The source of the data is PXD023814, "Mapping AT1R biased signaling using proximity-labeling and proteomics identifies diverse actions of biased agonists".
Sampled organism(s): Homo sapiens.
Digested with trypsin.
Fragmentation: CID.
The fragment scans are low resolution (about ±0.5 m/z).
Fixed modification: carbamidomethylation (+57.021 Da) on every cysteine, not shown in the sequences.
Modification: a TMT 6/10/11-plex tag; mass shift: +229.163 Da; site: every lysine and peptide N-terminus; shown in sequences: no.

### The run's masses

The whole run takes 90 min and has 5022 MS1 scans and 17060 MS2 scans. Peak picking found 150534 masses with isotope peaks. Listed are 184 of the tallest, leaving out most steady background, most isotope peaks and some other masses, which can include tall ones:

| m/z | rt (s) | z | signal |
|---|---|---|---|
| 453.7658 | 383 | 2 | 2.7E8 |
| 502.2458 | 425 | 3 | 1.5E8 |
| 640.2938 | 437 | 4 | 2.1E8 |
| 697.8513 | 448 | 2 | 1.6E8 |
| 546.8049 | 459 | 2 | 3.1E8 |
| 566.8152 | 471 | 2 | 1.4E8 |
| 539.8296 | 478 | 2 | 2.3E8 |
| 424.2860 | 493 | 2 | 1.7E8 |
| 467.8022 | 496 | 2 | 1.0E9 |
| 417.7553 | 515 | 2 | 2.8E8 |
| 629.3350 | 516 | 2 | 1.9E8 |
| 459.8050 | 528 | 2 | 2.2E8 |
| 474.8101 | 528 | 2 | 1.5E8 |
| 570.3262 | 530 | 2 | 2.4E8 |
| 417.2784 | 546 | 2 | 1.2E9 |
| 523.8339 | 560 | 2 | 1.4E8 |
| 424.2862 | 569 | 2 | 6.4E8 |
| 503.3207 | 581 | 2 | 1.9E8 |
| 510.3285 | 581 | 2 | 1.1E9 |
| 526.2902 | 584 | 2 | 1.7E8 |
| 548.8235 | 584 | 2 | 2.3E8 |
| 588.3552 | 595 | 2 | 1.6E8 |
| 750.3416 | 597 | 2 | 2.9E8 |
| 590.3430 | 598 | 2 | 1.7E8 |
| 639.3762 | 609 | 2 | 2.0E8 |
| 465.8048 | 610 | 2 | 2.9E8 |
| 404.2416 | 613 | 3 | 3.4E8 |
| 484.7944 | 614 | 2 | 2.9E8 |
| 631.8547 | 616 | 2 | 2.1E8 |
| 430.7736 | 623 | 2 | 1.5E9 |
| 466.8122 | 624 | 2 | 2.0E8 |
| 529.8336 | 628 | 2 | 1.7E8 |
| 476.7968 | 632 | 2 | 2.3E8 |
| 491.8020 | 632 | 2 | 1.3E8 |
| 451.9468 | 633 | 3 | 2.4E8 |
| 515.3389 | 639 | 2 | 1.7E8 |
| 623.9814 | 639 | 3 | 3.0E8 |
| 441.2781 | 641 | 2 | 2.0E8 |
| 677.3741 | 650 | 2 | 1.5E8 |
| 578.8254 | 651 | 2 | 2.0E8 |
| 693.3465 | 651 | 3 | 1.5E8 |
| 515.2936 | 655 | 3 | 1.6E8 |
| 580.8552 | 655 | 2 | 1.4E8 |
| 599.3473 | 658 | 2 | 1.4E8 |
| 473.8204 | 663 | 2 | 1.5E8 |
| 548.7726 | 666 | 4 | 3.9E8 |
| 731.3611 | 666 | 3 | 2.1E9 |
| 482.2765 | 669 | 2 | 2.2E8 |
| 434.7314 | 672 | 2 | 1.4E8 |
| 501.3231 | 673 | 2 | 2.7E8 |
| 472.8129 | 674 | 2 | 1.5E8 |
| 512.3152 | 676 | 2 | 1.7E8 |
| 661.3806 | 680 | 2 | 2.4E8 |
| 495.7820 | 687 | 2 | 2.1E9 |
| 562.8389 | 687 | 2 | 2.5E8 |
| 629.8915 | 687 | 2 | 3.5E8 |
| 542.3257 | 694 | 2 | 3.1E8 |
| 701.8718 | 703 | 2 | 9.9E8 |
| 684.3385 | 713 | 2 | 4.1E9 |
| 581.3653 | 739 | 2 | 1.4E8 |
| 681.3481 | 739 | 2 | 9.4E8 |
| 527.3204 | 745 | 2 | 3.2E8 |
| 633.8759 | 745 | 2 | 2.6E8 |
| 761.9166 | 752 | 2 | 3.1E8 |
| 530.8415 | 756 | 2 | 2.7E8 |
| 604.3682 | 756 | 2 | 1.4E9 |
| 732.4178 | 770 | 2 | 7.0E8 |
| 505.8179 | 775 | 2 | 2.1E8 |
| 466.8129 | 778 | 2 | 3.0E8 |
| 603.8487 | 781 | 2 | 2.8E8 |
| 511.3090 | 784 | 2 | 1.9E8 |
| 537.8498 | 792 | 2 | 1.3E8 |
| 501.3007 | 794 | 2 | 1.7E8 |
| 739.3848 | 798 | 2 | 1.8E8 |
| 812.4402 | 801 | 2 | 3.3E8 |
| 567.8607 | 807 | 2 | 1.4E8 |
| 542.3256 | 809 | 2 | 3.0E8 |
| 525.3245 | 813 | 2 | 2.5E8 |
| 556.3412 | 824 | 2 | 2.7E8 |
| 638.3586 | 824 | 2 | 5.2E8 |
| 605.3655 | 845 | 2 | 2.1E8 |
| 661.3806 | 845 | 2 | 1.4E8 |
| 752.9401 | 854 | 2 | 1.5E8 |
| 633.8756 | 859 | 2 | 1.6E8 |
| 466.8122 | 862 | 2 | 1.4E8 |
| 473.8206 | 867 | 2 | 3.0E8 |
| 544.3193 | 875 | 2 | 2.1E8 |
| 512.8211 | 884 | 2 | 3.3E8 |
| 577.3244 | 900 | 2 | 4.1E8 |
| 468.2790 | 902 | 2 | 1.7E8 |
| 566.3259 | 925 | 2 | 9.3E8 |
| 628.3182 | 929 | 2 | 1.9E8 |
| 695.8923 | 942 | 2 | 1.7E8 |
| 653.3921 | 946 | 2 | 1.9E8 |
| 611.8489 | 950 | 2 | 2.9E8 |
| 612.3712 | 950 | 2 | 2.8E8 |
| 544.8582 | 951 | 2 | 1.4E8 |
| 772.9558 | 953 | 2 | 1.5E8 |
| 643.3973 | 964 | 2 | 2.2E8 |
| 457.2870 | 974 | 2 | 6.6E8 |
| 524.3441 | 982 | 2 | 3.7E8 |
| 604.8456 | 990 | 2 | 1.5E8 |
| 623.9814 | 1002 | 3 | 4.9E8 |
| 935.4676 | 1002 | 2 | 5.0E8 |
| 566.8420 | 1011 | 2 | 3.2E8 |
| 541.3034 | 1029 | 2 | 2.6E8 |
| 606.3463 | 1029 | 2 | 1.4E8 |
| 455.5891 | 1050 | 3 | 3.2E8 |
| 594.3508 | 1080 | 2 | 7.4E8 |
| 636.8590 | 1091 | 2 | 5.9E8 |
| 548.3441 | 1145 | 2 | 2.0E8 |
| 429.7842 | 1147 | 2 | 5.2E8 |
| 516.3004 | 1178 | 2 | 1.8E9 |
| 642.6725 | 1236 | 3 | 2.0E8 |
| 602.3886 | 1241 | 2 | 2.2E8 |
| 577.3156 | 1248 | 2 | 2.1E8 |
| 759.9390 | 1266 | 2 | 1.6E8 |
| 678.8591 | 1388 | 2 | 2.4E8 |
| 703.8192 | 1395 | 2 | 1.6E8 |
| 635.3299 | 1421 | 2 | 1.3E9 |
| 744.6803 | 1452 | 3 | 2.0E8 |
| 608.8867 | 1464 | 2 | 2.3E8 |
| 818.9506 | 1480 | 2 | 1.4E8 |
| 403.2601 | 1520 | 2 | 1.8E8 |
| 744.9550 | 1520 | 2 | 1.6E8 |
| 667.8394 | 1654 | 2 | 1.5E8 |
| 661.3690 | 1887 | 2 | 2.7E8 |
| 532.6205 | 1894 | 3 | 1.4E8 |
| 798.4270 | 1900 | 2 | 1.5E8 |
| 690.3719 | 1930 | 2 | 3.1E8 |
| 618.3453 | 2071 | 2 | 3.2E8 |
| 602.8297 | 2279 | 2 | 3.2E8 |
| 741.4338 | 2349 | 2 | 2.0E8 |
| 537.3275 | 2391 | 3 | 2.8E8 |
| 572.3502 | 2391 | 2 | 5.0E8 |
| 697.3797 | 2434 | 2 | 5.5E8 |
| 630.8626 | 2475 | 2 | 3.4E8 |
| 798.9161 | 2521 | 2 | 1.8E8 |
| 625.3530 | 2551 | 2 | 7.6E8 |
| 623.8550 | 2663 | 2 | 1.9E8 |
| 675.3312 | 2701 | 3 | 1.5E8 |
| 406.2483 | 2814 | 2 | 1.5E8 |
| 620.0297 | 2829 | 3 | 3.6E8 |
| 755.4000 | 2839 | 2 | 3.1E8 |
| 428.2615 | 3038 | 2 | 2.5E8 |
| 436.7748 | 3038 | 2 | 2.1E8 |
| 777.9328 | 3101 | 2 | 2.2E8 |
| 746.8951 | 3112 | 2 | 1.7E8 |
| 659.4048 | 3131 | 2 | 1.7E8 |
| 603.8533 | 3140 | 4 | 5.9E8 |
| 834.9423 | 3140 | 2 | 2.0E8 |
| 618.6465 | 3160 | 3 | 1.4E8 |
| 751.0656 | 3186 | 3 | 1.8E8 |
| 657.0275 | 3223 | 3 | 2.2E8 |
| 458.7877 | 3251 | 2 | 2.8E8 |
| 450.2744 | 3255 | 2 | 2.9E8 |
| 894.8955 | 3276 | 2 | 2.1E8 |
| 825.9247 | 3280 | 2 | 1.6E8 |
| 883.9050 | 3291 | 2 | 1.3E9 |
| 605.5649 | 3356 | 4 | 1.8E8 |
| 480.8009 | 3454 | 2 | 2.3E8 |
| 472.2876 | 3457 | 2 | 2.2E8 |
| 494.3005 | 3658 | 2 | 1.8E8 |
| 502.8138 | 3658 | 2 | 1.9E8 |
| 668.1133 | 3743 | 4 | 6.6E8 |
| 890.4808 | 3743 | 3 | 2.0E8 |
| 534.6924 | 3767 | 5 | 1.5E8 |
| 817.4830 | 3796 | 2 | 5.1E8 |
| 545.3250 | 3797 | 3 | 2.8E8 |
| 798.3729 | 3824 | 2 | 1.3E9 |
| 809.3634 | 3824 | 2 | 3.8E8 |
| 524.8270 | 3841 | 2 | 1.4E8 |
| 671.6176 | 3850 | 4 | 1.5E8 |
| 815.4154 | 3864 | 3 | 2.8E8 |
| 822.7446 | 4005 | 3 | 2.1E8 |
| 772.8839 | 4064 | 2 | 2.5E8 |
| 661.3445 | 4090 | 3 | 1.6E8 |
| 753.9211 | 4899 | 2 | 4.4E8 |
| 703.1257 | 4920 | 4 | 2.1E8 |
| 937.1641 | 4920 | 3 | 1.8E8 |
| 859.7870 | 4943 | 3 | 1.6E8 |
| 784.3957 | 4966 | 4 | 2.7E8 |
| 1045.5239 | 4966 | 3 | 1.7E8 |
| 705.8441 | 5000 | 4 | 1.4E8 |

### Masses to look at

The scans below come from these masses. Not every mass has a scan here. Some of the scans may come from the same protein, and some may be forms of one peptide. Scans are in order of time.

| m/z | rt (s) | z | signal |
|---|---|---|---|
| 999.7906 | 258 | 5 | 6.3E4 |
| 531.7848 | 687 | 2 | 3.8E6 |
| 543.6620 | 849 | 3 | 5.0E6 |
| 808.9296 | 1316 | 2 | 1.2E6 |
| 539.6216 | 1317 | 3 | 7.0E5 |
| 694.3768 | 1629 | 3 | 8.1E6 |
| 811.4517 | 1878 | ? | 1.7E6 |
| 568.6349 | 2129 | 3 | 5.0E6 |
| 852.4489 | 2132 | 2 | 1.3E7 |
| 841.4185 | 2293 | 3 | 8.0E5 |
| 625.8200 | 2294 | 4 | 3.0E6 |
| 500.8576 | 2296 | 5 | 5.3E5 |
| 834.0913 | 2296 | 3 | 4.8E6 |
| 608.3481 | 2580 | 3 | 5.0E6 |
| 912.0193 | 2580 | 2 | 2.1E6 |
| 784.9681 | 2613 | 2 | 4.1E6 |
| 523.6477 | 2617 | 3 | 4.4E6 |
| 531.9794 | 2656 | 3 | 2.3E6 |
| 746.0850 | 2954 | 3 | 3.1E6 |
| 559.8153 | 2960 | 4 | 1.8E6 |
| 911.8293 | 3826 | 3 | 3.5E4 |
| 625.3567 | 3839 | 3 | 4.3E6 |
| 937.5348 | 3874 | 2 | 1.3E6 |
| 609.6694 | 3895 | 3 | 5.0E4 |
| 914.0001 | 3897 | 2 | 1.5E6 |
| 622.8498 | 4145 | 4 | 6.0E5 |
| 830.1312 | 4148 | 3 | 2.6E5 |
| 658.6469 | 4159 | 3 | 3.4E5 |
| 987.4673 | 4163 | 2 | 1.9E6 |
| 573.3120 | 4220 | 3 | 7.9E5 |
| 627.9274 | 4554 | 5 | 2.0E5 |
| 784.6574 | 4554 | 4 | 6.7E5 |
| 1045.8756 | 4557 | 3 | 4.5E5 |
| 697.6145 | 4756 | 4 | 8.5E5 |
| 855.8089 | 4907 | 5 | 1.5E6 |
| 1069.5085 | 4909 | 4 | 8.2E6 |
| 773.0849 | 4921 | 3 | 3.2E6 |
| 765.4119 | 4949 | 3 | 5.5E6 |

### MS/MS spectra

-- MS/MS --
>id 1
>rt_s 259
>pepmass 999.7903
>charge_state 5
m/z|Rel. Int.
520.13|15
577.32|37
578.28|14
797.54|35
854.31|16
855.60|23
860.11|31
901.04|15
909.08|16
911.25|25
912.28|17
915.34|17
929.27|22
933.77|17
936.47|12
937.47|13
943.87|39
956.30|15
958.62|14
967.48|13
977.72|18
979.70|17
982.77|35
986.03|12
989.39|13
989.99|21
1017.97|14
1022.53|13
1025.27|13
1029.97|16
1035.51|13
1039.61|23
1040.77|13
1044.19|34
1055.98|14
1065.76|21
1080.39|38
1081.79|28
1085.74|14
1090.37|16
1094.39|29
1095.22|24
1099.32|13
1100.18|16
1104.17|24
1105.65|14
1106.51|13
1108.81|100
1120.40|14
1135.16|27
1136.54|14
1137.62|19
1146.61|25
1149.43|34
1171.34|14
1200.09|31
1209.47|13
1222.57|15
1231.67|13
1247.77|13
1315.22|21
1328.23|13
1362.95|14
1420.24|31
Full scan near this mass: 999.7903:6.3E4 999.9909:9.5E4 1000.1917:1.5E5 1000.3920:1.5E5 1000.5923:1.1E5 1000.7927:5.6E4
Annotated peaks: none made
First choice: no peptide assigned

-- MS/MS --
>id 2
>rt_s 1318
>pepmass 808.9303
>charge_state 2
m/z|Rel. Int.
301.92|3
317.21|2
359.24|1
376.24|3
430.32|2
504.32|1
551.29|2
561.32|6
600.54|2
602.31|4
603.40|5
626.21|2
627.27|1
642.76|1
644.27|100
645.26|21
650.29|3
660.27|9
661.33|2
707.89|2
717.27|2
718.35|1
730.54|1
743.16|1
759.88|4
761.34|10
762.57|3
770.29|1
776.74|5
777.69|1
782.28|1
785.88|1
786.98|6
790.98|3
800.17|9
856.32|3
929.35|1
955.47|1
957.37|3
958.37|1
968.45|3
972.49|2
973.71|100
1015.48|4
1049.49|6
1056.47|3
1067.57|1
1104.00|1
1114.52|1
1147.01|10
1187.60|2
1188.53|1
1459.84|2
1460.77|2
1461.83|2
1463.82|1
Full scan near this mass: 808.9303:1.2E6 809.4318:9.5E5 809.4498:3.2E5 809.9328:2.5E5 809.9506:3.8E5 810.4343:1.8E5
Annotated peaks: {"b2": 430.32, "b3": 561.32, "y6-18": 626.21, "y6": 644.27, "y6 M+1": 645.26, "b4": 660.27, "b4 M+1": 661.33, "b5": 761.34, "parent-18(2+)": 800.17, "y8": 856.32, "b7-18": 955.47, "y9": 957.37, "y9 M+1": 958.37, "y10": 1056.47, "y11": 1187.60, "y11 M+1": 1188.53}
First choice: SIMVTPDPSTPSR (confidence 0.99)
Protein: tRNA (34-2'-O)-methyltransferase regulator WDR6 (WDR6, Q9NNW5)

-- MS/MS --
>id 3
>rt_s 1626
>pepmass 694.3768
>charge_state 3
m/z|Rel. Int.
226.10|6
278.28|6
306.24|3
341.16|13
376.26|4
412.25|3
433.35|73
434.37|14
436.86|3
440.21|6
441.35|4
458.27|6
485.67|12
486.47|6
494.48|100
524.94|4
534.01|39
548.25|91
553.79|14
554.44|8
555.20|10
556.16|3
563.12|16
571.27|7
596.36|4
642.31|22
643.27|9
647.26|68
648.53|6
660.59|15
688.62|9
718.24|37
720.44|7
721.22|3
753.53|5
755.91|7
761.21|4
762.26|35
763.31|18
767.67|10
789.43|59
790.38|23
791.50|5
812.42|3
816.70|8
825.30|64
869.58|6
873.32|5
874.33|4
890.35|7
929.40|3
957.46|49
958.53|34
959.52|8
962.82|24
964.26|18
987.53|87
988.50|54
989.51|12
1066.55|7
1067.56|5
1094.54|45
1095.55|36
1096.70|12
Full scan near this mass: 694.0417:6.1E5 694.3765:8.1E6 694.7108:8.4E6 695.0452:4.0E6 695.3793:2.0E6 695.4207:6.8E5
Annotated peaks: {"y1": 376.26, "y2": 433.35, "y2 M+1": 434.37, "b2-18": 440.21, "b2": 458.27, "y7-17(2+) or y7-18(2+)": 485.67, "y7(2+)": 494.48, "y3": 548.25, "y8-18(2+)": 553.79, "y8(2+)": 563.12, "b3": 571.27, "b9(2+)": 596.36, "b4": 642.31, "b4 M+1": 643.27, "y4": 647.26, "b10(2+)": 660.59, "parent-18(3+)": 688.62, "b11(2+)": 718.24, "y11(2+)": 720.44, "y12(2+)": 755.91, "y5": 762.26, "y5 M+1": 763.31, "b12(2+)": 767.67, "b5": 789.43, "b5 M+1": 790.38, "y13(2+)": 812.42, "b13(2+)": 825.30, "y14(2+)": 869.58, "y6": 890.35, "b7": 957.46, "b7 M+1": 958.53, "y7": 987.53, "y7 M+1": 988.50, "b8": 1094.54, "b8 M+1": 1095.55}
First choice: NNLAFPAHPQDVDGK (confidence 0.99)
Protein: NHS-like protein 1 (NHSL1, Q5SYE7)

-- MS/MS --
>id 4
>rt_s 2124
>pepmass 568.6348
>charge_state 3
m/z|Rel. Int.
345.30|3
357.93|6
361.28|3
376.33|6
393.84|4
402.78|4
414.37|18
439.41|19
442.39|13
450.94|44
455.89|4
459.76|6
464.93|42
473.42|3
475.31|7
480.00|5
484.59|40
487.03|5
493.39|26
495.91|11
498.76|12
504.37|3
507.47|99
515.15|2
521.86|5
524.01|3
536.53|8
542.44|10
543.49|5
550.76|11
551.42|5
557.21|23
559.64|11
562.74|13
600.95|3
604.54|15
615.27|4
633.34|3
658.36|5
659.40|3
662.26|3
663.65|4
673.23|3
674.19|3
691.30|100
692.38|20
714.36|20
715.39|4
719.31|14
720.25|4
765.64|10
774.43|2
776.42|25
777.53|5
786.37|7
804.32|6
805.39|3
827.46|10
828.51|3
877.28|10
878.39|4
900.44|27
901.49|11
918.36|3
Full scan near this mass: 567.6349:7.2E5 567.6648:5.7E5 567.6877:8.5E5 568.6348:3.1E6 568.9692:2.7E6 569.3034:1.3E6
Annotated peaks: {"y3": 345.30, "y9(2+)": 439.41, "b6(2+)": 464.93, "b7-18(2+)": 484.59, "b7(2+)": 493.39, "y10(2+)": 495.91, "parent-18(3+)": 562.74, "b3": 615.27, "y6": 662.26, "b4": 714.36, "b4 M+1": 715.39, "y7": 719.31, "y7 M+1": 720.25, "b13(2+)": 765.64, "y8": 776.42, "y8 M+1": 777.53, "b5": 827.46, "b5 M+1": 828.51, "y9": 877.28, "y9 M+1": 878.39}
First choice: QAWVITGGDDSGIR (confidence 0.95)
Protein: tRNA (34-2'-O)-methyltransferase regulator WDR6 (WDR6, Q9NNW5)

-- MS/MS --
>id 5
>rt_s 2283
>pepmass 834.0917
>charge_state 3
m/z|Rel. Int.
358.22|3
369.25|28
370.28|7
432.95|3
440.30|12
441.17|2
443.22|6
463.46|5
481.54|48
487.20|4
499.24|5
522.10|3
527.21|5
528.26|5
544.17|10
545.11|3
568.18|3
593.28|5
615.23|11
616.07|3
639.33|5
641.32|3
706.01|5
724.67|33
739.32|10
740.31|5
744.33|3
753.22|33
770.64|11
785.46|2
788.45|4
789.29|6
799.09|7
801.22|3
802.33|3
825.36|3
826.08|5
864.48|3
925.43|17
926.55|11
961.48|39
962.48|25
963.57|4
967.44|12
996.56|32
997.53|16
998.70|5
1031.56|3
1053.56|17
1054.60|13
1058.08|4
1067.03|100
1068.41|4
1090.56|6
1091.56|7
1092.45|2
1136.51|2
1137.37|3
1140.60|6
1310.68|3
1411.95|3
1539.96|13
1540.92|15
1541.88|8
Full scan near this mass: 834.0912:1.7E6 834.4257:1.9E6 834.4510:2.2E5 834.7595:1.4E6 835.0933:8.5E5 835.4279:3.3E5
Annotated peaks: {"y3": 369.25, "y3 M+1": 370.28, "y4": 440.30, "y4 M+1": 441.17, "b3": 443.22, "y9(2+)": 481.54, "y5": 568.18, "y6": 639.33, "b11(2+)": 641.32, "b12(2+)": 706.01, "y13(2+)": 724.67, "b6": 739.32, "b6 M+1": 740.31, "y14(2+)": 753.22, "b13(2+)": 770.64, "y15(2+)": 788.45, "y8": 864.48, "b7": 925.43, "b7 M+1": 926.55, "y9": 961.48, "y9 M+1": 962.48, "b17(2+)": 967.44, "b8": 996.56, "b8 M+1": 997.53, "b9": 1053.56, "b9 M+1": 1054.60, "b19(2+)": 1067.03, "y10": 1090.56, "y21-18(2+)": 1091.56}
First choice: AAAPQAWAGPMEEPPQAQAPPR (confidence 0.99)
Protein: Drebrin (DBN1, Q16643)

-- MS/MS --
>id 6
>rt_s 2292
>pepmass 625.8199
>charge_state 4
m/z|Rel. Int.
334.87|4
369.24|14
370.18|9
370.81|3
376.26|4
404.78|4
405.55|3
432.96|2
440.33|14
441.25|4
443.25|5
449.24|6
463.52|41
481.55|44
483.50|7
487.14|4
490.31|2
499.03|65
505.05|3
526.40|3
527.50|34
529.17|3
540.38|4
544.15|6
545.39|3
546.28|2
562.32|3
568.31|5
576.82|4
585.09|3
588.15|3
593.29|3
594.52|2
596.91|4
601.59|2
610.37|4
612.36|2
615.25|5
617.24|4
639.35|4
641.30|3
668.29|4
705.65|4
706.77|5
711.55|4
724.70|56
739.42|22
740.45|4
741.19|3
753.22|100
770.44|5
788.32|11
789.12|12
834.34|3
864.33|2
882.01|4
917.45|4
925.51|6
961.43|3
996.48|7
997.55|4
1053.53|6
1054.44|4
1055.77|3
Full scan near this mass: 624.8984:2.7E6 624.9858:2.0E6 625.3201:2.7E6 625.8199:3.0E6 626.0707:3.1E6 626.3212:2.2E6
The same neutral mass as scan 5, in a different charge state and at about the same time. The peaks in common include that scan's y4, y5, y6, y9, y9(2+), y13(2+), y14(2+) and y15(2+).
Annotated peaks: {"y3": 369.24, "y4": 440.33, "y4 M+1": 441.25, "b3": 443.25, "b7(2+)": 463.52, "y9(2+)": 481.55, "b8(2+)": 499.03, "b9(2+)": 527.50, "b4": 540.38, "y5": 568.31, "y11(2+)": 610.37, "y6": 639.35, "b5": 668.29, "y13(2+)": 724.70, "b6": 739.42, "b6 M+1": 740.45, "y14(2+)": 753.22, "y15(2+)": 788.32, "b7": 925.51, "y9": 961.43, "b8": 996.48, "b8 M+1": 997.55, "b9": 1053.53, "b9 M+1": 1054.44}
First choice: AAAPQAWAGPMEEPPQAQAPPR (confidence 0.99)
Protein: Drebrin (DBN1, Q16643)

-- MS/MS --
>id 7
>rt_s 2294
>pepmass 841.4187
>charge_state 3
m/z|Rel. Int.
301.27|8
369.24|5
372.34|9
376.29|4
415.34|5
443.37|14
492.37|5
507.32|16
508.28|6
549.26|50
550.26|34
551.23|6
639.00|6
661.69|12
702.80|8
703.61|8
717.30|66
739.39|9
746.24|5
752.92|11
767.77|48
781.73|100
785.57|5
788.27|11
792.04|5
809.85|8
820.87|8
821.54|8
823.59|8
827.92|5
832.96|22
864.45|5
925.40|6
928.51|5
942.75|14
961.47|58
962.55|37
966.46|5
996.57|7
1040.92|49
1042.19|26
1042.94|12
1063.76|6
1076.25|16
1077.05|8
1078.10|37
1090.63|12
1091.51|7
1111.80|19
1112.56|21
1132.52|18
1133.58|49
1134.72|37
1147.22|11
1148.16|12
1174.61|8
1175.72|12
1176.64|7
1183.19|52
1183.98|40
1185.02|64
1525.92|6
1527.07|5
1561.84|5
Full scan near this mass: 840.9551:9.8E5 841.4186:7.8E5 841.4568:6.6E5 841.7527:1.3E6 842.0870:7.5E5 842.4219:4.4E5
Against scan 5, the neutral mass is about 21.98 Da heavier. Recurring here: scan 5's b3, b6, b7, b8, y3, y8, y9 and y10. Shifted by that mass, divided by the ion's charge: scan 5's b12(2+) to 717.30, b13(2+) to 781.73.
Annotated peaks: {"b1": 301.27, "y3": 369.24, "b2": 372.34, "a3": 415.34, "b3": 443.37, "b12(2+)": 717.30, "b6": 739.39, "y7": 767.77, "b13(2+)": 781.73, "b14-18(2+)": 820.87, "y8": 864.45, "b7": 925.40, "b16(2+)": 942.75, "y9": 961.47, "y9 M+1": 962.55, "b8": 996.57, "y19(2+)": 1040.92, "b18(2+)": 1042.19, "y20(2+)": 1076.25, "y10": 1090.63, "y10 M+1": 1091.51, "y21(2+)": 1111.80, "b10-17": 1133.58, "b10-17 M+1": 1134.72, "b21(2+)": 1174.61, "b13": 1561.84}
First choice: AAAPQAWAGPMEEPPQAQAPPR with a sodium ion in place of a proton (+21.982 Da); the site is not settled (confidence 0.90)
Protein: Drebrin (DBN1, Q16643)

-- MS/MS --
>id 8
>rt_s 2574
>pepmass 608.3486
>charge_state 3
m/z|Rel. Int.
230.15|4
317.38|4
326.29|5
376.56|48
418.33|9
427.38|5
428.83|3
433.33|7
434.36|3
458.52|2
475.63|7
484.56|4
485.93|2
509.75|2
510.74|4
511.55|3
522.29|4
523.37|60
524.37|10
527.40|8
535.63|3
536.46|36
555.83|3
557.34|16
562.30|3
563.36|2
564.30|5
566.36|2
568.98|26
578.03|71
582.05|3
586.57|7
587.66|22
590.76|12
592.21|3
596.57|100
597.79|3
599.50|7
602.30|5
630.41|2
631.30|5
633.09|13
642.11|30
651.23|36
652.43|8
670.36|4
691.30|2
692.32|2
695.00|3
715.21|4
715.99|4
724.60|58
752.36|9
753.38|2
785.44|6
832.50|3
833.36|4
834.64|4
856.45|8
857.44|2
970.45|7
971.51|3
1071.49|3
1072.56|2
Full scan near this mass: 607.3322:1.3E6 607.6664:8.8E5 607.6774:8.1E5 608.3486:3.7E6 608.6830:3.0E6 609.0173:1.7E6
Annotated peaks: {"y1 or y4(2+)": 376.56, "y2": 523.37, "y2 M+1": 524.37, "b8(2+)": 536.46, "b3": 557.34, "b10-18(2+)": 642.11, "y3": 651.23, "b4": 670.36, "b11(2+)": 724.60, "y4": 752.36, "y4 M+1": 753.38, "b5": 785.44, "b6": 856.45, "b6 M+1": 857.44, "b7": 970.45, "b7 M+1": 971.51, "b8": 1071.49, "b8 M+1": 1072.56}
First choice: EVVLDANTTQFK (confidence 0.99)
Protein: 1-phosphatidylinositol 4,5-bisphosphate phosphodiesterase beta-3 (PLCB3, Q01970)

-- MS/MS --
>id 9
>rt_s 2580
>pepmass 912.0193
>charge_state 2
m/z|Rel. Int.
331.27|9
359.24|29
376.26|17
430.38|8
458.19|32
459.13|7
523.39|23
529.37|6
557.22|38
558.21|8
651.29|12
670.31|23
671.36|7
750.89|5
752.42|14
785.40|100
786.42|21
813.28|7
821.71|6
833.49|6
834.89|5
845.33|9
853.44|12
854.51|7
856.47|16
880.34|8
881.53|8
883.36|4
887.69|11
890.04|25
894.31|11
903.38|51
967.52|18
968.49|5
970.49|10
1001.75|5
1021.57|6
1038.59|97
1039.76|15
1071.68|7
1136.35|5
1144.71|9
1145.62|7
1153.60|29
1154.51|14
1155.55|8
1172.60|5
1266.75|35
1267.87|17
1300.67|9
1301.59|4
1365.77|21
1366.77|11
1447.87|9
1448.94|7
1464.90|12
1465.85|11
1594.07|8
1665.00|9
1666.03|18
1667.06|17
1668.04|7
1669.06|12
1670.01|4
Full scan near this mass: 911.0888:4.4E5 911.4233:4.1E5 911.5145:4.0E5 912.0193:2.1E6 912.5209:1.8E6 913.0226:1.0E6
Same neutral mass as scan 8, at another charge and at about the same time. Shared peaks include scan 8's b4, b5, b6, b7, b8, y2, y3 and y4.
Annotated peaks: {"a1": 331.27, "b1 or y1-17": 359.24, "y1": 376.26, "a2": 430.38, "b2": 458.19, "b2 M+1": 459.13, "y2": 523.39, "a3": 529.37, "b3": 557.22, "b3 M+1": 558.21, "y3": 651.29, "b4": 670.31, "b4 M+1": 671.36, "y4": 752.42, "b5": 785.40, "b5 M+1": 786.42, "y5": 853.44, "y5 M+1": 854.51, "b6": 856.47, "parent-18(2+)": 903.38, "y6": 967.52, "y6 M+1": 968.49, "b7": 970.49, "y7-17": 1021.57, "y7": 1038.59, "y7 M+1": 1039.76, "b8": 1071.68, "y8": 1153.60, "y8 M+1": 1154.51, "b9": 1172.60, "y9": 1266.75, "y9 M+1": 1267.87, "b10": 1300.67, "b10 M+1": 1301.59, "y10": 1365.77, "y10 M+1": 1366.77, "b11 or y11-17": 1447.87, "y11": 1464.90, "y11 M+1": 1465.85}
First choice: EVVLDANTTQFK (confidence 0.99)
Protein: 1-phosphatidylinositol 4,5-bisphosphate phosphodiesterase beta-3 (PLCB3, Q01970)

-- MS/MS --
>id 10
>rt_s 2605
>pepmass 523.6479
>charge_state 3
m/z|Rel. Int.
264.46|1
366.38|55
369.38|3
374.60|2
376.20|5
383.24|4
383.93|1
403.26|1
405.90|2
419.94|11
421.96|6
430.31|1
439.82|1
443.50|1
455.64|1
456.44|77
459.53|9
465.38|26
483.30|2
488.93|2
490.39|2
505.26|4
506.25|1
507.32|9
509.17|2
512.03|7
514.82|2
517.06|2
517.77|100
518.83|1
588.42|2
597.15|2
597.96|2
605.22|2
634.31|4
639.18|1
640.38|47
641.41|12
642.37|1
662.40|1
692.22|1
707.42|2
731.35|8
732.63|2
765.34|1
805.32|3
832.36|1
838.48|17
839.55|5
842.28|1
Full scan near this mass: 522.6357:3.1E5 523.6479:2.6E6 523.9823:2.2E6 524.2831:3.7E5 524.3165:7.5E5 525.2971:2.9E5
Annotated peaks: {"y4(2+)": 366.38, "b5(2+)": 369.38, "y1": 376.20, "b6(2+)": 419.94, "y6-18(2+)": 456.44, "b7-18(2+)": 459.53, "y6(2+)": 465.38, "y2": 505.26, "y2 M+1": 506.25, "parent-18(3+)": 517.77, "y3": 634.31, "b4": 640.38, "b4 M+1": 641.41, "y4": 731.35, "b6": 838.48, "b6 M+1": 839.55}
First choice: SLPLPTPEEK (confidence 0.99)
Protein: NHS-like protein 1 (NHSL1, Q5SYE7)

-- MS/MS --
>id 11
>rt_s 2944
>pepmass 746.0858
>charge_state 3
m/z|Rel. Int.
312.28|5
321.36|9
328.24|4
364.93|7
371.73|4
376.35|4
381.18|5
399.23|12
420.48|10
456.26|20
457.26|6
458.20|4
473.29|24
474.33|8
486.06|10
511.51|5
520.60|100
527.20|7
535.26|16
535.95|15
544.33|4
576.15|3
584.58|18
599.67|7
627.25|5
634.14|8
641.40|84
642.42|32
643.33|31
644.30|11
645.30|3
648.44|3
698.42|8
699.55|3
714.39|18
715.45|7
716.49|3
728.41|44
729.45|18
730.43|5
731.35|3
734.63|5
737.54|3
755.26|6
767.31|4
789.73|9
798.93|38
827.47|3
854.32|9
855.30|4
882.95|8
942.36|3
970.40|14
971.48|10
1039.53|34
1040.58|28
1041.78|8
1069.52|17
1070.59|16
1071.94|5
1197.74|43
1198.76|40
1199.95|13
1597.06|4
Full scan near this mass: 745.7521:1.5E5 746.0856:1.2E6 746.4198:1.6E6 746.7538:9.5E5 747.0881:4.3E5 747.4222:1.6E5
Annotated peaks: {"y4(2+)": 321.36, "y5(2+)": 364.93, "y1": 376.35, "b6(2+)": 420.48, "y2-17": 456.26, "y2-17 M+1": 457.26, "y2": 473.29, "y2 M+1": 474.33, "y8(2+)": 520.60, "b8(2+)": 535.26, "y3": 544.33, "y9(2+)": 584.58, "y4": 641.40, "y4 M+1": 642.42, "a5": 714.39, "y5": 728.41, "y5 M+1": 729.45, "y6": 827.47, "y14(2+)": 854.32, "b15(2+)": 882.95, "b7": 970.40, "b7 M+1": 971.48, "y8": 1039.53, "y8 M+1": 1040.58, "b8": 1069.52, "b9": 1197.74, "b9 M+1": 1198.76}
First choice: VEANVPMVQPDVSPAPK (confidence 0.99)
Protein: NHS-like protein 1 (NHSL1, Q5SYE7)

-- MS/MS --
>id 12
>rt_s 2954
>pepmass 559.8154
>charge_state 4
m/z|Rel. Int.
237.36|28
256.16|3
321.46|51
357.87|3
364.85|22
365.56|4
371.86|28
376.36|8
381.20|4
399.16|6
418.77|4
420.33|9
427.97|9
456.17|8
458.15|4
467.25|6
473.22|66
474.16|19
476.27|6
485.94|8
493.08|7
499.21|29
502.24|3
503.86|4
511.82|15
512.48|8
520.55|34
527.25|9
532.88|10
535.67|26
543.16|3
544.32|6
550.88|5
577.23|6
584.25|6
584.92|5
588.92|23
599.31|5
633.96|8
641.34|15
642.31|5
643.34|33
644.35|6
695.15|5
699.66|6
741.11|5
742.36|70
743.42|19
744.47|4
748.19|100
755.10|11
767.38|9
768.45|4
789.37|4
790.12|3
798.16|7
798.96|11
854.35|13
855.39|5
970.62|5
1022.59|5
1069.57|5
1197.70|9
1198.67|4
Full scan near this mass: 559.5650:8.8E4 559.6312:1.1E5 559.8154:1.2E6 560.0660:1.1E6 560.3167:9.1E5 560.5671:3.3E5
The same neutral mass as scan 11, in a different charge state and at about the same time. Recurring here: scan 11's y2, y3, y4, y4(2+), y5(2+), y8(2+), y9(2+) and y14(2+).
Annotated peaks: {"y2(2+)": 237.36, "y4(2+)": 321.46, "y5(2+)": 364.85, "b5(2+)": 371.86, "y1": 376.36, "b6(2+)": 420.33, "y2-17": 456.17, "b2": 458.15, "y2": 473.22, "y2 M+1": 474.16, "y8(2+)": 520.55, "y3-17": 527.25, "b8(2+)": 535.67, "y3": 544.32, "y9(2+)": 584.25, "b9(2+)": 599.31, "y10(2+)": 633.96, "y4": 641.34, "y4 M+1": 642.31, "b4": 643.34, "b4 M+1": 644.35, "b5": 742.36, "b5 M+1": 743.42, "y12(2+)": 748.19, "b12(2+)": 755.10, "y14(2+)": 854.35, "b8": 1069.57, "b9": 1197.70, "b9 M+1": 1198.67}
First choice: VEANVPMVQPDVSPAPK (confidence 0.99)
Protein: NHS-like protein 1 (NHSL1, Q5SYE7)

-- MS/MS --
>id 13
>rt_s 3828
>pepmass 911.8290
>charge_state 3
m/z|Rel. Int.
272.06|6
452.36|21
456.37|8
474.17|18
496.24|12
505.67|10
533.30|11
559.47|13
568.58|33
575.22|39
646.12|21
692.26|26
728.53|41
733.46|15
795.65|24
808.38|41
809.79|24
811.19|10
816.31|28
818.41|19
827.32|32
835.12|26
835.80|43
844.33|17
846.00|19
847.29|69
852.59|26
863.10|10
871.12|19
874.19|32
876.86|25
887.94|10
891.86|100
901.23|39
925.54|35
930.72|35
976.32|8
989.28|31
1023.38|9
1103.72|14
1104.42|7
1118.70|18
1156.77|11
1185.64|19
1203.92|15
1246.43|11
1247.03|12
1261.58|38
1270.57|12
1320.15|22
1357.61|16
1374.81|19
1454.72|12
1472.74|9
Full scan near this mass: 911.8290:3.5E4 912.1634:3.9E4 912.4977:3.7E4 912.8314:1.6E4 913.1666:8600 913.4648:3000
Annotated peaks: none made
First choice: no peptide assigned

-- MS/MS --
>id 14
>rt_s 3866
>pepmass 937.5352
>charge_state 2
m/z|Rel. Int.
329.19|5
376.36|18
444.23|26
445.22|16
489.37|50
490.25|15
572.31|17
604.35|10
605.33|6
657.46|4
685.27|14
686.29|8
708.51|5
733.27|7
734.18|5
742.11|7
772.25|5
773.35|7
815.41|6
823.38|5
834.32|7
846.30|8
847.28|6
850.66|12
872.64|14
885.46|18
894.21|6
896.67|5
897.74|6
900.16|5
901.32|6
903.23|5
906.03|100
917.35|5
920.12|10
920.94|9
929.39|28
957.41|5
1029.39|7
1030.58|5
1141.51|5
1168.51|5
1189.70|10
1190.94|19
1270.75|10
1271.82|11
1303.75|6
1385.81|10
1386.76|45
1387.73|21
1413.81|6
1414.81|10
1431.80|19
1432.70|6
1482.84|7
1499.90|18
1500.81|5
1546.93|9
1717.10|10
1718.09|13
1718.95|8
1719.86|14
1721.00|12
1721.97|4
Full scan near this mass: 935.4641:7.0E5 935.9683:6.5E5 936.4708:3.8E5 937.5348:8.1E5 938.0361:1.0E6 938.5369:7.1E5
Annotated peaks: {"b1": 329.19, "y1": 376.36, "b2": 444.23, "y2": 489.37, "y2 M+1": 490.25, "b3": 572.31, "y3": 604.35, "a4": 657.46, "b4": 685.27, "b4 M+1": 686.29, "y4": 733.27, "y11(2+)": 773.35, "parent-17(2+)": 929.39, "y6-17": 957.41, "b8": 1141.51, "y8": 1189.70, "b9": 1270.75, "b10": 1385.81, "y10-17": 1413.81}
First choice: VDQLSQQLEDLK (confidence 0.99)
Protein: Apoptosis-stimulating of p53 protein 1 (PPP1R13B, Q96KQ4)

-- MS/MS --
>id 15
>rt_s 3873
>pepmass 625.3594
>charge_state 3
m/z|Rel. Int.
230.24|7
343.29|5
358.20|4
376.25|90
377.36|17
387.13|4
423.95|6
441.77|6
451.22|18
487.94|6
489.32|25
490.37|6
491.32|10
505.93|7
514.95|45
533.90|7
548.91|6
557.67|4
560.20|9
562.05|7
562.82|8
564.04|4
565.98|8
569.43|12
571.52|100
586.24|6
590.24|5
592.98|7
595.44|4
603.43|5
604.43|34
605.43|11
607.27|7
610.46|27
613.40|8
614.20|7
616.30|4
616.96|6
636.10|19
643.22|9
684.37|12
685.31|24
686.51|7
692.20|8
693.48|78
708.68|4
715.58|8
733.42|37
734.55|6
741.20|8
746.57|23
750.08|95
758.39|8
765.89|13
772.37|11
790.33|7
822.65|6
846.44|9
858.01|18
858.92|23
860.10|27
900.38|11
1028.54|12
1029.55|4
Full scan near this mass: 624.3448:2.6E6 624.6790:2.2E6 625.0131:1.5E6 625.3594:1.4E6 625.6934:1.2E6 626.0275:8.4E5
Same neutral mass as scan 14, in a different charge state and at about the same time. Recurring here: that scan's b4, y1, y2, y3 and y4.
Annotated peaks: {"y1": 376.25, "y1 M+1": 377.36, "b6-18(2+)": 441.77, "b6(2+)": 451.22, "y6(2+)": 487.94, "y2": 489.32, "y2 M+1": 490.37, "b7(2+)": 514.95, "b8(2+)": 571.52, "y8(2+)": 595.44, "y3": 604.43, "y3 M+1": 605.43, "b9(2+)": 636.10, "b10-18(2+)": 684.37, "b4": 685.31, "b10(2+)": 693.48, "y4": 733.42, "y4 M+1": 734.55, "b11(2+)": 750.08, "b5": 772.37, "y5": 846.44, "b6": 900.38, "b7": 1028.54, "b7 M+1": 1029.55}
First choice: VDQLSQQLEDLK (confidence 0.99)
Protein: Apoptosis-stimulating of p53 protein 1 (PPP1R13B, Q96KQ4)

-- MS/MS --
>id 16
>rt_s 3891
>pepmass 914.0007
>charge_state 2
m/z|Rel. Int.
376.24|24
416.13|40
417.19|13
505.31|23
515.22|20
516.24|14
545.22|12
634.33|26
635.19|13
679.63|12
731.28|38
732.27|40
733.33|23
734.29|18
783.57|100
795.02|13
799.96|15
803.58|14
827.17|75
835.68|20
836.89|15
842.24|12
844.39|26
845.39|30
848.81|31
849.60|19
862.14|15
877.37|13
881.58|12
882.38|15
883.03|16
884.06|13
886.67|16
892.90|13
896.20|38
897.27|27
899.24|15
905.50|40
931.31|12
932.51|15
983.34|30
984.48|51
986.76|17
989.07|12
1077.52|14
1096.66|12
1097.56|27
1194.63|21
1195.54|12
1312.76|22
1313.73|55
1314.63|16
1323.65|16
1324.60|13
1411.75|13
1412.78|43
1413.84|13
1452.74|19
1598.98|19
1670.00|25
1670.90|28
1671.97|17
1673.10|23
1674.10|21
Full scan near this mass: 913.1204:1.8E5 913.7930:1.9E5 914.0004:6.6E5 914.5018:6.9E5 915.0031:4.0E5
Annotated peaks: {"y1": 376.24, "b1": 416.13, "b1 M+1": 417.19, "y2": 505.31, "b2": 515.22, "y3": 634.33, "y3 M+1": 635.19, "b4": 731.28, "y4": 733.33, "b5": 844.39, "b6": 931.31, "y6": 983.34, "y7": 1096.66, "y10": 1411.75}
First choice: WVSELSYVEEK (confidence 0.99)
Protein: Pericentriolar material 1 protein (PCM1, Q15154)

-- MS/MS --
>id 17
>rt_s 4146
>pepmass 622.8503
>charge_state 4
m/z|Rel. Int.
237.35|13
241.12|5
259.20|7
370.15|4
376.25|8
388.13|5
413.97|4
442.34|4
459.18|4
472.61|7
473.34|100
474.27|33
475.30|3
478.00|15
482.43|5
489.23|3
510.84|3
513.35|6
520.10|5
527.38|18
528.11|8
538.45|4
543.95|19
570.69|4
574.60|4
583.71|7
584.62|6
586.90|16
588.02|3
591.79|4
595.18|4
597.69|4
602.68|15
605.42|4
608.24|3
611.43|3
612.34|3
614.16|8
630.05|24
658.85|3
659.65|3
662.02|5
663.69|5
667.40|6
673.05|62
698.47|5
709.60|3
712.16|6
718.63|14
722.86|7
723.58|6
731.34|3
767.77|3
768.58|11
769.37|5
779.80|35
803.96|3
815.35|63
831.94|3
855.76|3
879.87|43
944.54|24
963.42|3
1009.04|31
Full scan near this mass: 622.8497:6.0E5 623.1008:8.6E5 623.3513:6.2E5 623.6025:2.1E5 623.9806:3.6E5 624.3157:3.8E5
Annotated peaks: {"y2(2+)": 237.35, "y1": 376.25, "b2": 442.34, "y2": 473.34, "y2 M+1": 474.27, "b7(2+)": 478.00, "b3": 513.35, "b8(2+)": 527.38, "y3": 602.68, "y9(2+)": 662.02, "b5": 698.47, "y10(2+)": 718.63, "y4": 731.34, "y12(2+)": 831.94, "b14(2+)": 879.87}
First choice: LVAGQQQVLQQLAEEEPK, carrying a sodium ion in place of a proton (+21.982 Da) at an undetermined site (confidence 0.90)
Protein: 1-phosphatidylinositol 4,5-bisphosphate phosphodiesterase beta-3 (PLCB3, Q01970)

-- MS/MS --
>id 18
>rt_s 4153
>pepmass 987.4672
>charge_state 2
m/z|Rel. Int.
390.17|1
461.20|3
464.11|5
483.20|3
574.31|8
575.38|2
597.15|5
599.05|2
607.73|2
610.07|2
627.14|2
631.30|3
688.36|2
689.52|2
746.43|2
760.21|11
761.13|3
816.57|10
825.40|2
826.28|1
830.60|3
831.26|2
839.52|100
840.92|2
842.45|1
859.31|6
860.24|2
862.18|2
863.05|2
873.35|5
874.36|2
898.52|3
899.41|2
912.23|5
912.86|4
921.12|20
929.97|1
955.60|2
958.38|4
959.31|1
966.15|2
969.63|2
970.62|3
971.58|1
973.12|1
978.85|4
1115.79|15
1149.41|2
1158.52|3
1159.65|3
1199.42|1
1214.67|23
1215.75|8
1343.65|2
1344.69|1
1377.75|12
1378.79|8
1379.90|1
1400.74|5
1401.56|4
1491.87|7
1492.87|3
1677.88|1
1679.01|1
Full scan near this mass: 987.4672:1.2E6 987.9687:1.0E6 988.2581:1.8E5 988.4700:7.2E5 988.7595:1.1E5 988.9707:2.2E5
Annotated peaks: {"b2": 461.20, "y3": 483.20, "b3": 574.31, "b3 M+1": 575.38, "y4": 597.15, "b4": 631.30, "y5": 760.21, "y5 M+1": 761.13, "b6": 816.57, "y6": 859.31, "y6 M+1": 860.24, "b7": 873.35, "b7 M+1": 874.36, "b8-17": 969.63, "b9": 1115.79, "y9": 1158.52, "y9 M+1": 1159.65, "b10": 1214.67, "b10 M+1": 1215.75, "b11": 1377.75, "b11 M+1": 1378.79, "y12": 1400.74, "y12 M+1": 1401.56, "b12": 1491.87, "b12 M+1": 1492.87, "b13": 1677.88, "b13 M+1": 1679.01}
First choice: CALGGQGLEVYNWYD (confidence 0.99)
Protein: tRNA (34-2'-O)-methyltransferase regulator WDR6 (WDR6, Q9NNW5)

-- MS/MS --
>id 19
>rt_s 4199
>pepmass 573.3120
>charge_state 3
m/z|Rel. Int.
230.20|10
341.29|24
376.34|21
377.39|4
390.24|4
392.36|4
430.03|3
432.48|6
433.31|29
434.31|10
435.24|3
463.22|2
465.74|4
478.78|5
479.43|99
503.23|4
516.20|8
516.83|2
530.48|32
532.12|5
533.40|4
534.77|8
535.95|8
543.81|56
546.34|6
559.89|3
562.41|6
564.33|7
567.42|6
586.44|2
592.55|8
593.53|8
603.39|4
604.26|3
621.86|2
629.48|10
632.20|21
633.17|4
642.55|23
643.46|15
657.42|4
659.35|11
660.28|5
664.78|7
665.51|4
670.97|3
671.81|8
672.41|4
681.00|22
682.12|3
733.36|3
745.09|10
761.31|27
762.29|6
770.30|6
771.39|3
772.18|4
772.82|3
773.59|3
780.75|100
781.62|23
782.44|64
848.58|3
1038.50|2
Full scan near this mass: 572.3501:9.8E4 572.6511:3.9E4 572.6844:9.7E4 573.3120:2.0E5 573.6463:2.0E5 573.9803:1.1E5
Annotated peaks: {"y1": 376.34, "y1 M+1": 377.39, "b1": 390.24, "y2": 433.31, "y2 M+1": 434.31, "y6(2+)": 479.43, "b2": 503.23, "b6(2+)": 530.48, "y7(2+)": 543.81, "y3": 546.34, "b3": 632.20, "b3 M+1": 633.17, "y4": 659.35, "y4 M+1": 660.28, "y9(2+)": 664.78, "b9(2+)": 671.81, "b4": 761.31, "b4 M+1": 762.29}
First choice: CLEEFELLGK + a sodium ion in place of a proton (+21.982 Da) (site open) (confidence 0.90)
Protein: Eukaryotic translation initiation factor 3 subunit C (EIF3C, Q99613) (or a close relative)

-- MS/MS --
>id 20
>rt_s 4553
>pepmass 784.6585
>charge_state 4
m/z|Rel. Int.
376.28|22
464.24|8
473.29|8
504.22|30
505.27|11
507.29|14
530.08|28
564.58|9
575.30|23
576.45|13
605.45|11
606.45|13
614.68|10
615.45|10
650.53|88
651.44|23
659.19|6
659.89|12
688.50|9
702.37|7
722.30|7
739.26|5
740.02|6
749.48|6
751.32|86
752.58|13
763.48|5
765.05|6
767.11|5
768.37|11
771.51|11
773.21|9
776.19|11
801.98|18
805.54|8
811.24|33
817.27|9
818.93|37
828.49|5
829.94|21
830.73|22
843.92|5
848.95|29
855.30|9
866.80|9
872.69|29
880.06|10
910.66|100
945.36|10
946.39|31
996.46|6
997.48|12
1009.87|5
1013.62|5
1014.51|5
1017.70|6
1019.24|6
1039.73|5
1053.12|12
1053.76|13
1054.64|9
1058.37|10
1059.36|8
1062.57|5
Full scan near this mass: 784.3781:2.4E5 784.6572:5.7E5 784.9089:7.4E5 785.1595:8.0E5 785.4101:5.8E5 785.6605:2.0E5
Annotated peaks: {"y1": 376.28, "y2": 504.22, "y2 M+1": 505.27, "y7(2+)": 507.29, "y3": 575.30, "y4": 688.50, "y12(2+)": 751.32, "y14(2+)": 829.94, "b15(2+)": 866.80, "b7 or y16(2+)": 945.36, "y7": 1013.62, "y18(2+)": 1039.73, "b19-18(2+)": 1053.12, "b8": 1058.37, "b8 M+1": 1059.36}
First choice: MEDPGSVLSTACGTPGYVAPEVLAQK (confidence 0.90)
Protein: Calcium/calmodulin-dependent protein kinase type 1 (CAMK1, Q14012)

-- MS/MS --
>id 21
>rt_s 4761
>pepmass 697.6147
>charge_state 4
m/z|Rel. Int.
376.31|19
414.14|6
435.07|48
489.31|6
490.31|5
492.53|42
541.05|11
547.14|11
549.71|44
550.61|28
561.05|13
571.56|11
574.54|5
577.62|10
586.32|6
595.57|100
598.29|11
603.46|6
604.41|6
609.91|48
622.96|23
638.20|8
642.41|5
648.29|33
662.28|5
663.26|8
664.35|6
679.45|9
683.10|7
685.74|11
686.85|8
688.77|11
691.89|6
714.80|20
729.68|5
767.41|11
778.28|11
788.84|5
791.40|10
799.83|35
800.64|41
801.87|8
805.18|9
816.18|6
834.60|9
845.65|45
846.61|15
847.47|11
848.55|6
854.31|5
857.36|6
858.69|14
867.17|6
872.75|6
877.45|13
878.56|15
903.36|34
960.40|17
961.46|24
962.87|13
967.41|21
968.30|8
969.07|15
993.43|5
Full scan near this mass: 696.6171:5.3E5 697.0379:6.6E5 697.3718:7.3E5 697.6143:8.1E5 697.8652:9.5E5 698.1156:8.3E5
Annotated peaks: none made
First choice: unknown

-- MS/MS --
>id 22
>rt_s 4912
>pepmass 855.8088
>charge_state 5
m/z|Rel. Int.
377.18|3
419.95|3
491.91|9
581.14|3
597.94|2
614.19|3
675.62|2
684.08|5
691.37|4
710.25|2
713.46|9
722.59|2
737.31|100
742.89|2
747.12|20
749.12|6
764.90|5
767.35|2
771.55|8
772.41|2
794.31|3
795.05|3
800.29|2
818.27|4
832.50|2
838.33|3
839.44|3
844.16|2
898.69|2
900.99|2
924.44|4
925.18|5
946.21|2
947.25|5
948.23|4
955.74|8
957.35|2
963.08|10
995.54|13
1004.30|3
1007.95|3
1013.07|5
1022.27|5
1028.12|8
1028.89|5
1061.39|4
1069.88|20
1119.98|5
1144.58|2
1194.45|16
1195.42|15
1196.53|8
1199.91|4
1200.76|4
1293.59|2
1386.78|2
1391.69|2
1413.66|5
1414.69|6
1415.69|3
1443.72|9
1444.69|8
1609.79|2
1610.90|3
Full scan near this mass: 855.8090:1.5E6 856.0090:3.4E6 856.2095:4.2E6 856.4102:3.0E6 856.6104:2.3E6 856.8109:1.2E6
Annotated peaks: {"y4": 377.18, "y6": 581.14, "b5": 691.37, "y7": 710.25, "b9(2+)": 737.31, "b12(2+)": 898.69, "y11": 1194.45, "y11 M+1": 1195.42, "b17(2+)": 1199.91, "y12": 1293.59, "b21(2+)": 1443.72}
First choice: APPPVFYNKPPEIDITCWDADPVPEEEEGFEGGD (confidence 0.90)
Protein: Drebrin (DBN1, Q16643)

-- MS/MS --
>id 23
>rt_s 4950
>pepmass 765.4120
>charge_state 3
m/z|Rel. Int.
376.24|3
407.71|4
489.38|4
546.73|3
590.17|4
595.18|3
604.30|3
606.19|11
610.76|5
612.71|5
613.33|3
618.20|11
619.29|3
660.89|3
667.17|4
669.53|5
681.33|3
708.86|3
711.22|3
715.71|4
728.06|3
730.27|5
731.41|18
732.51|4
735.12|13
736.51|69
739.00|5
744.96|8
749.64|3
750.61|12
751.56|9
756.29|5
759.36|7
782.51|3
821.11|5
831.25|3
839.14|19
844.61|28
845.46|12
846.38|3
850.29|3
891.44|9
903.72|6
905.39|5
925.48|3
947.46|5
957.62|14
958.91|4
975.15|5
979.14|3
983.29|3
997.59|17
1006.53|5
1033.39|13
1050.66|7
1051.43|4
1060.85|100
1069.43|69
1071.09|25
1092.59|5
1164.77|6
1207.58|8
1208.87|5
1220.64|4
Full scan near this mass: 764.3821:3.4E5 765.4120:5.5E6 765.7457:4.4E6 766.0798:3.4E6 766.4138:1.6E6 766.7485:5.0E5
Annotated peaks: none made
First choice: none found

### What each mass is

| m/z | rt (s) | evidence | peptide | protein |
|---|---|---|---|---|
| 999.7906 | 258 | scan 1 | unknown | - |
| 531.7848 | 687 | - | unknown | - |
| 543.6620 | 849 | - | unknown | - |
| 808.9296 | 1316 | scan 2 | SIMVTPDPSTPSR | WDR6 |
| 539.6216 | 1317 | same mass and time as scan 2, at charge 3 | SIMVTPDPSTPSR | WDR6 |
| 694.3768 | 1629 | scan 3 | NNLAFPAHPQDVDGK | NHSL1 |
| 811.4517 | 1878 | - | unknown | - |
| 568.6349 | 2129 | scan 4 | QAWVITGGDDSGIR | WDR6 |
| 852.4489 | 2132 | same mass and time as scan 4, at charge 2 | QAWVITGGDDSGIR | WDR6 |
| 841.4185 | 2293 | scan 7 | AAAPQAWAGPMEEPPQAQAPPR with a sodium ion in place of a proton (+21.982 Da); the site is not settled | DBN1 |
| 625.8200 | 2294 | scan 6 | AAAPQAWAGPMEEPPQAQAPPR | DBN1 |
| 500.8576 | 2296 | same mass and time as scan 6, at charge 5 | AAAPQAWAGPMEEPPQAQAPPR | DBN1 |
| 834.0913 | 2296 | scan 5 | AAAPQAWAGPMEEPPQAQAPPR | DBN1 |
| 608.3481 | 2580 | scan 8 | EVVLDANTTQFK | PLCB3 |
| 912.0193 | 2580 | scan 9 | EVVLDANTTQFK | PLCB3 |
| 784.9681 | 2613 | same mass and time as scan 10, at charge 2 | SLPLPTPEEK | NHSL1 |
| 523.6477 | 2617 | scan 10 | SLPLPTPEEK | NHSL1 |
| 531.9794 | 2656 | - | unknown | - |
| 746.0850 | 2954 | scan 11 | VEANVPMVQPDVSPAPK | NHSL1 |
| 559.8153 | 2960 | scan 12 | VEANVPMVQPDVSPAPK | NHSL1 |
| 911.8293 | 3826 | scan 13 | unknown | - |
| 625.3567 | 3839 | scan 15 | VDQLSQQLEDLK | PPP1R13B |
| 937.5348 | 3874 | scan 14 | VDQLSQQLEDLK | PPP1R13B |
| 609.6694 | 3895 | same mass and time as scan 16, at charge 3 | WVSELSYVEEK | PCM1 |
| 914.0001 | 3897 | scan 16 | WVSELSYVEEK | PCM1 |
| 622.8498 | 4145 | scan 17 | LVAGQQQVLQQLAEEEPK + a sodium ion in place of a proton (+21.982 Da) (site open) | PLCB3 |
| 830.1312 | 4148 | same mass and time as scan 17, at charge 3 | LVAGQQQVLQQLAEEEPK plus a sodium ion in place of a proton (+21.982 Da), site not determined | PLCB3 |
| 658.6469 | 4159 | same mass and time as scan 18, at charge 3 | CALGGQGLEVYNWYD | WDR6 |
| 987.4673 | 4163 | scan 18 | CALGGQGLEVYNWYD | WDR6 |
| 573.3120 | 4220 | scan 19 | CLEEFELLGK plus a sodium ion in place of a proton (+21.982 Da), site not determined | EIF3C (or a close relative) |
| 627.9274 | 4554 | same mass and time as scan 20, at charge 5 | MEDPGSVLSTACGTPGYVAPEVLAQK | CAMK1 |
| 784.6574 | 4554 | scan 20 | MEDPGSVLSTACGTPGYVAPEVLAQK | CAMK1 |
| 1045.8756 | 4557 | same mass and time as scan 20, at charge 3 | MEDPGSVLSTACGTPGYVAPEVLAQK | CAMK1 |
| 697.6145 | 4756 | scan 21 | unknown | - |
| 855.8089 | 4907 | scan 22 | APPPVFYNKPPEIDITCWDADPVPEEEEGFEGGD | DBN1 |
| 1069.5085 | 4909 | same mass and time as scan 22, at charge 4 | APPPVFYNKPPEIDITCWDADPVPEEEEGFEGGD | DBN1 |
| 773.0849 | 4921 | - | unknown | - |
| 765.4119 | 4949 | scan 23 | unknown | - |

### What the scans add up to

- Scans 2, 4 and 18: 3 peptides of tRNA (34-2'-O)-methyltransferase regulator WDR6 (WDR6, Q9NNW5). These scans cover residues 310-323, 815-827 and 1107-1121 of its 1121 residues.
- Scans 3, 10, 11 and 12: 3 peptides of NHS-like protein 1 (NHSL1, Q5SYE7). These scans cover residues 198-207, 526-540 and 1280-1296 of its 1610 residues.
- Scans 5, 6, 7 and 22: 2 peptides of Drebrin (DBN1, Q16643). These scans cover residues 391-412 and 616-649 of its 649 residues.
- Scans 8, 9 and 17: 2 peptides of 1-phosphatidylinositol 4,5-bisphosphate phosphodiesterase beta-3 (PLCB3, Q01970). These scans cover residues 1070-1081 and 1150-1167 of its 1234 residues.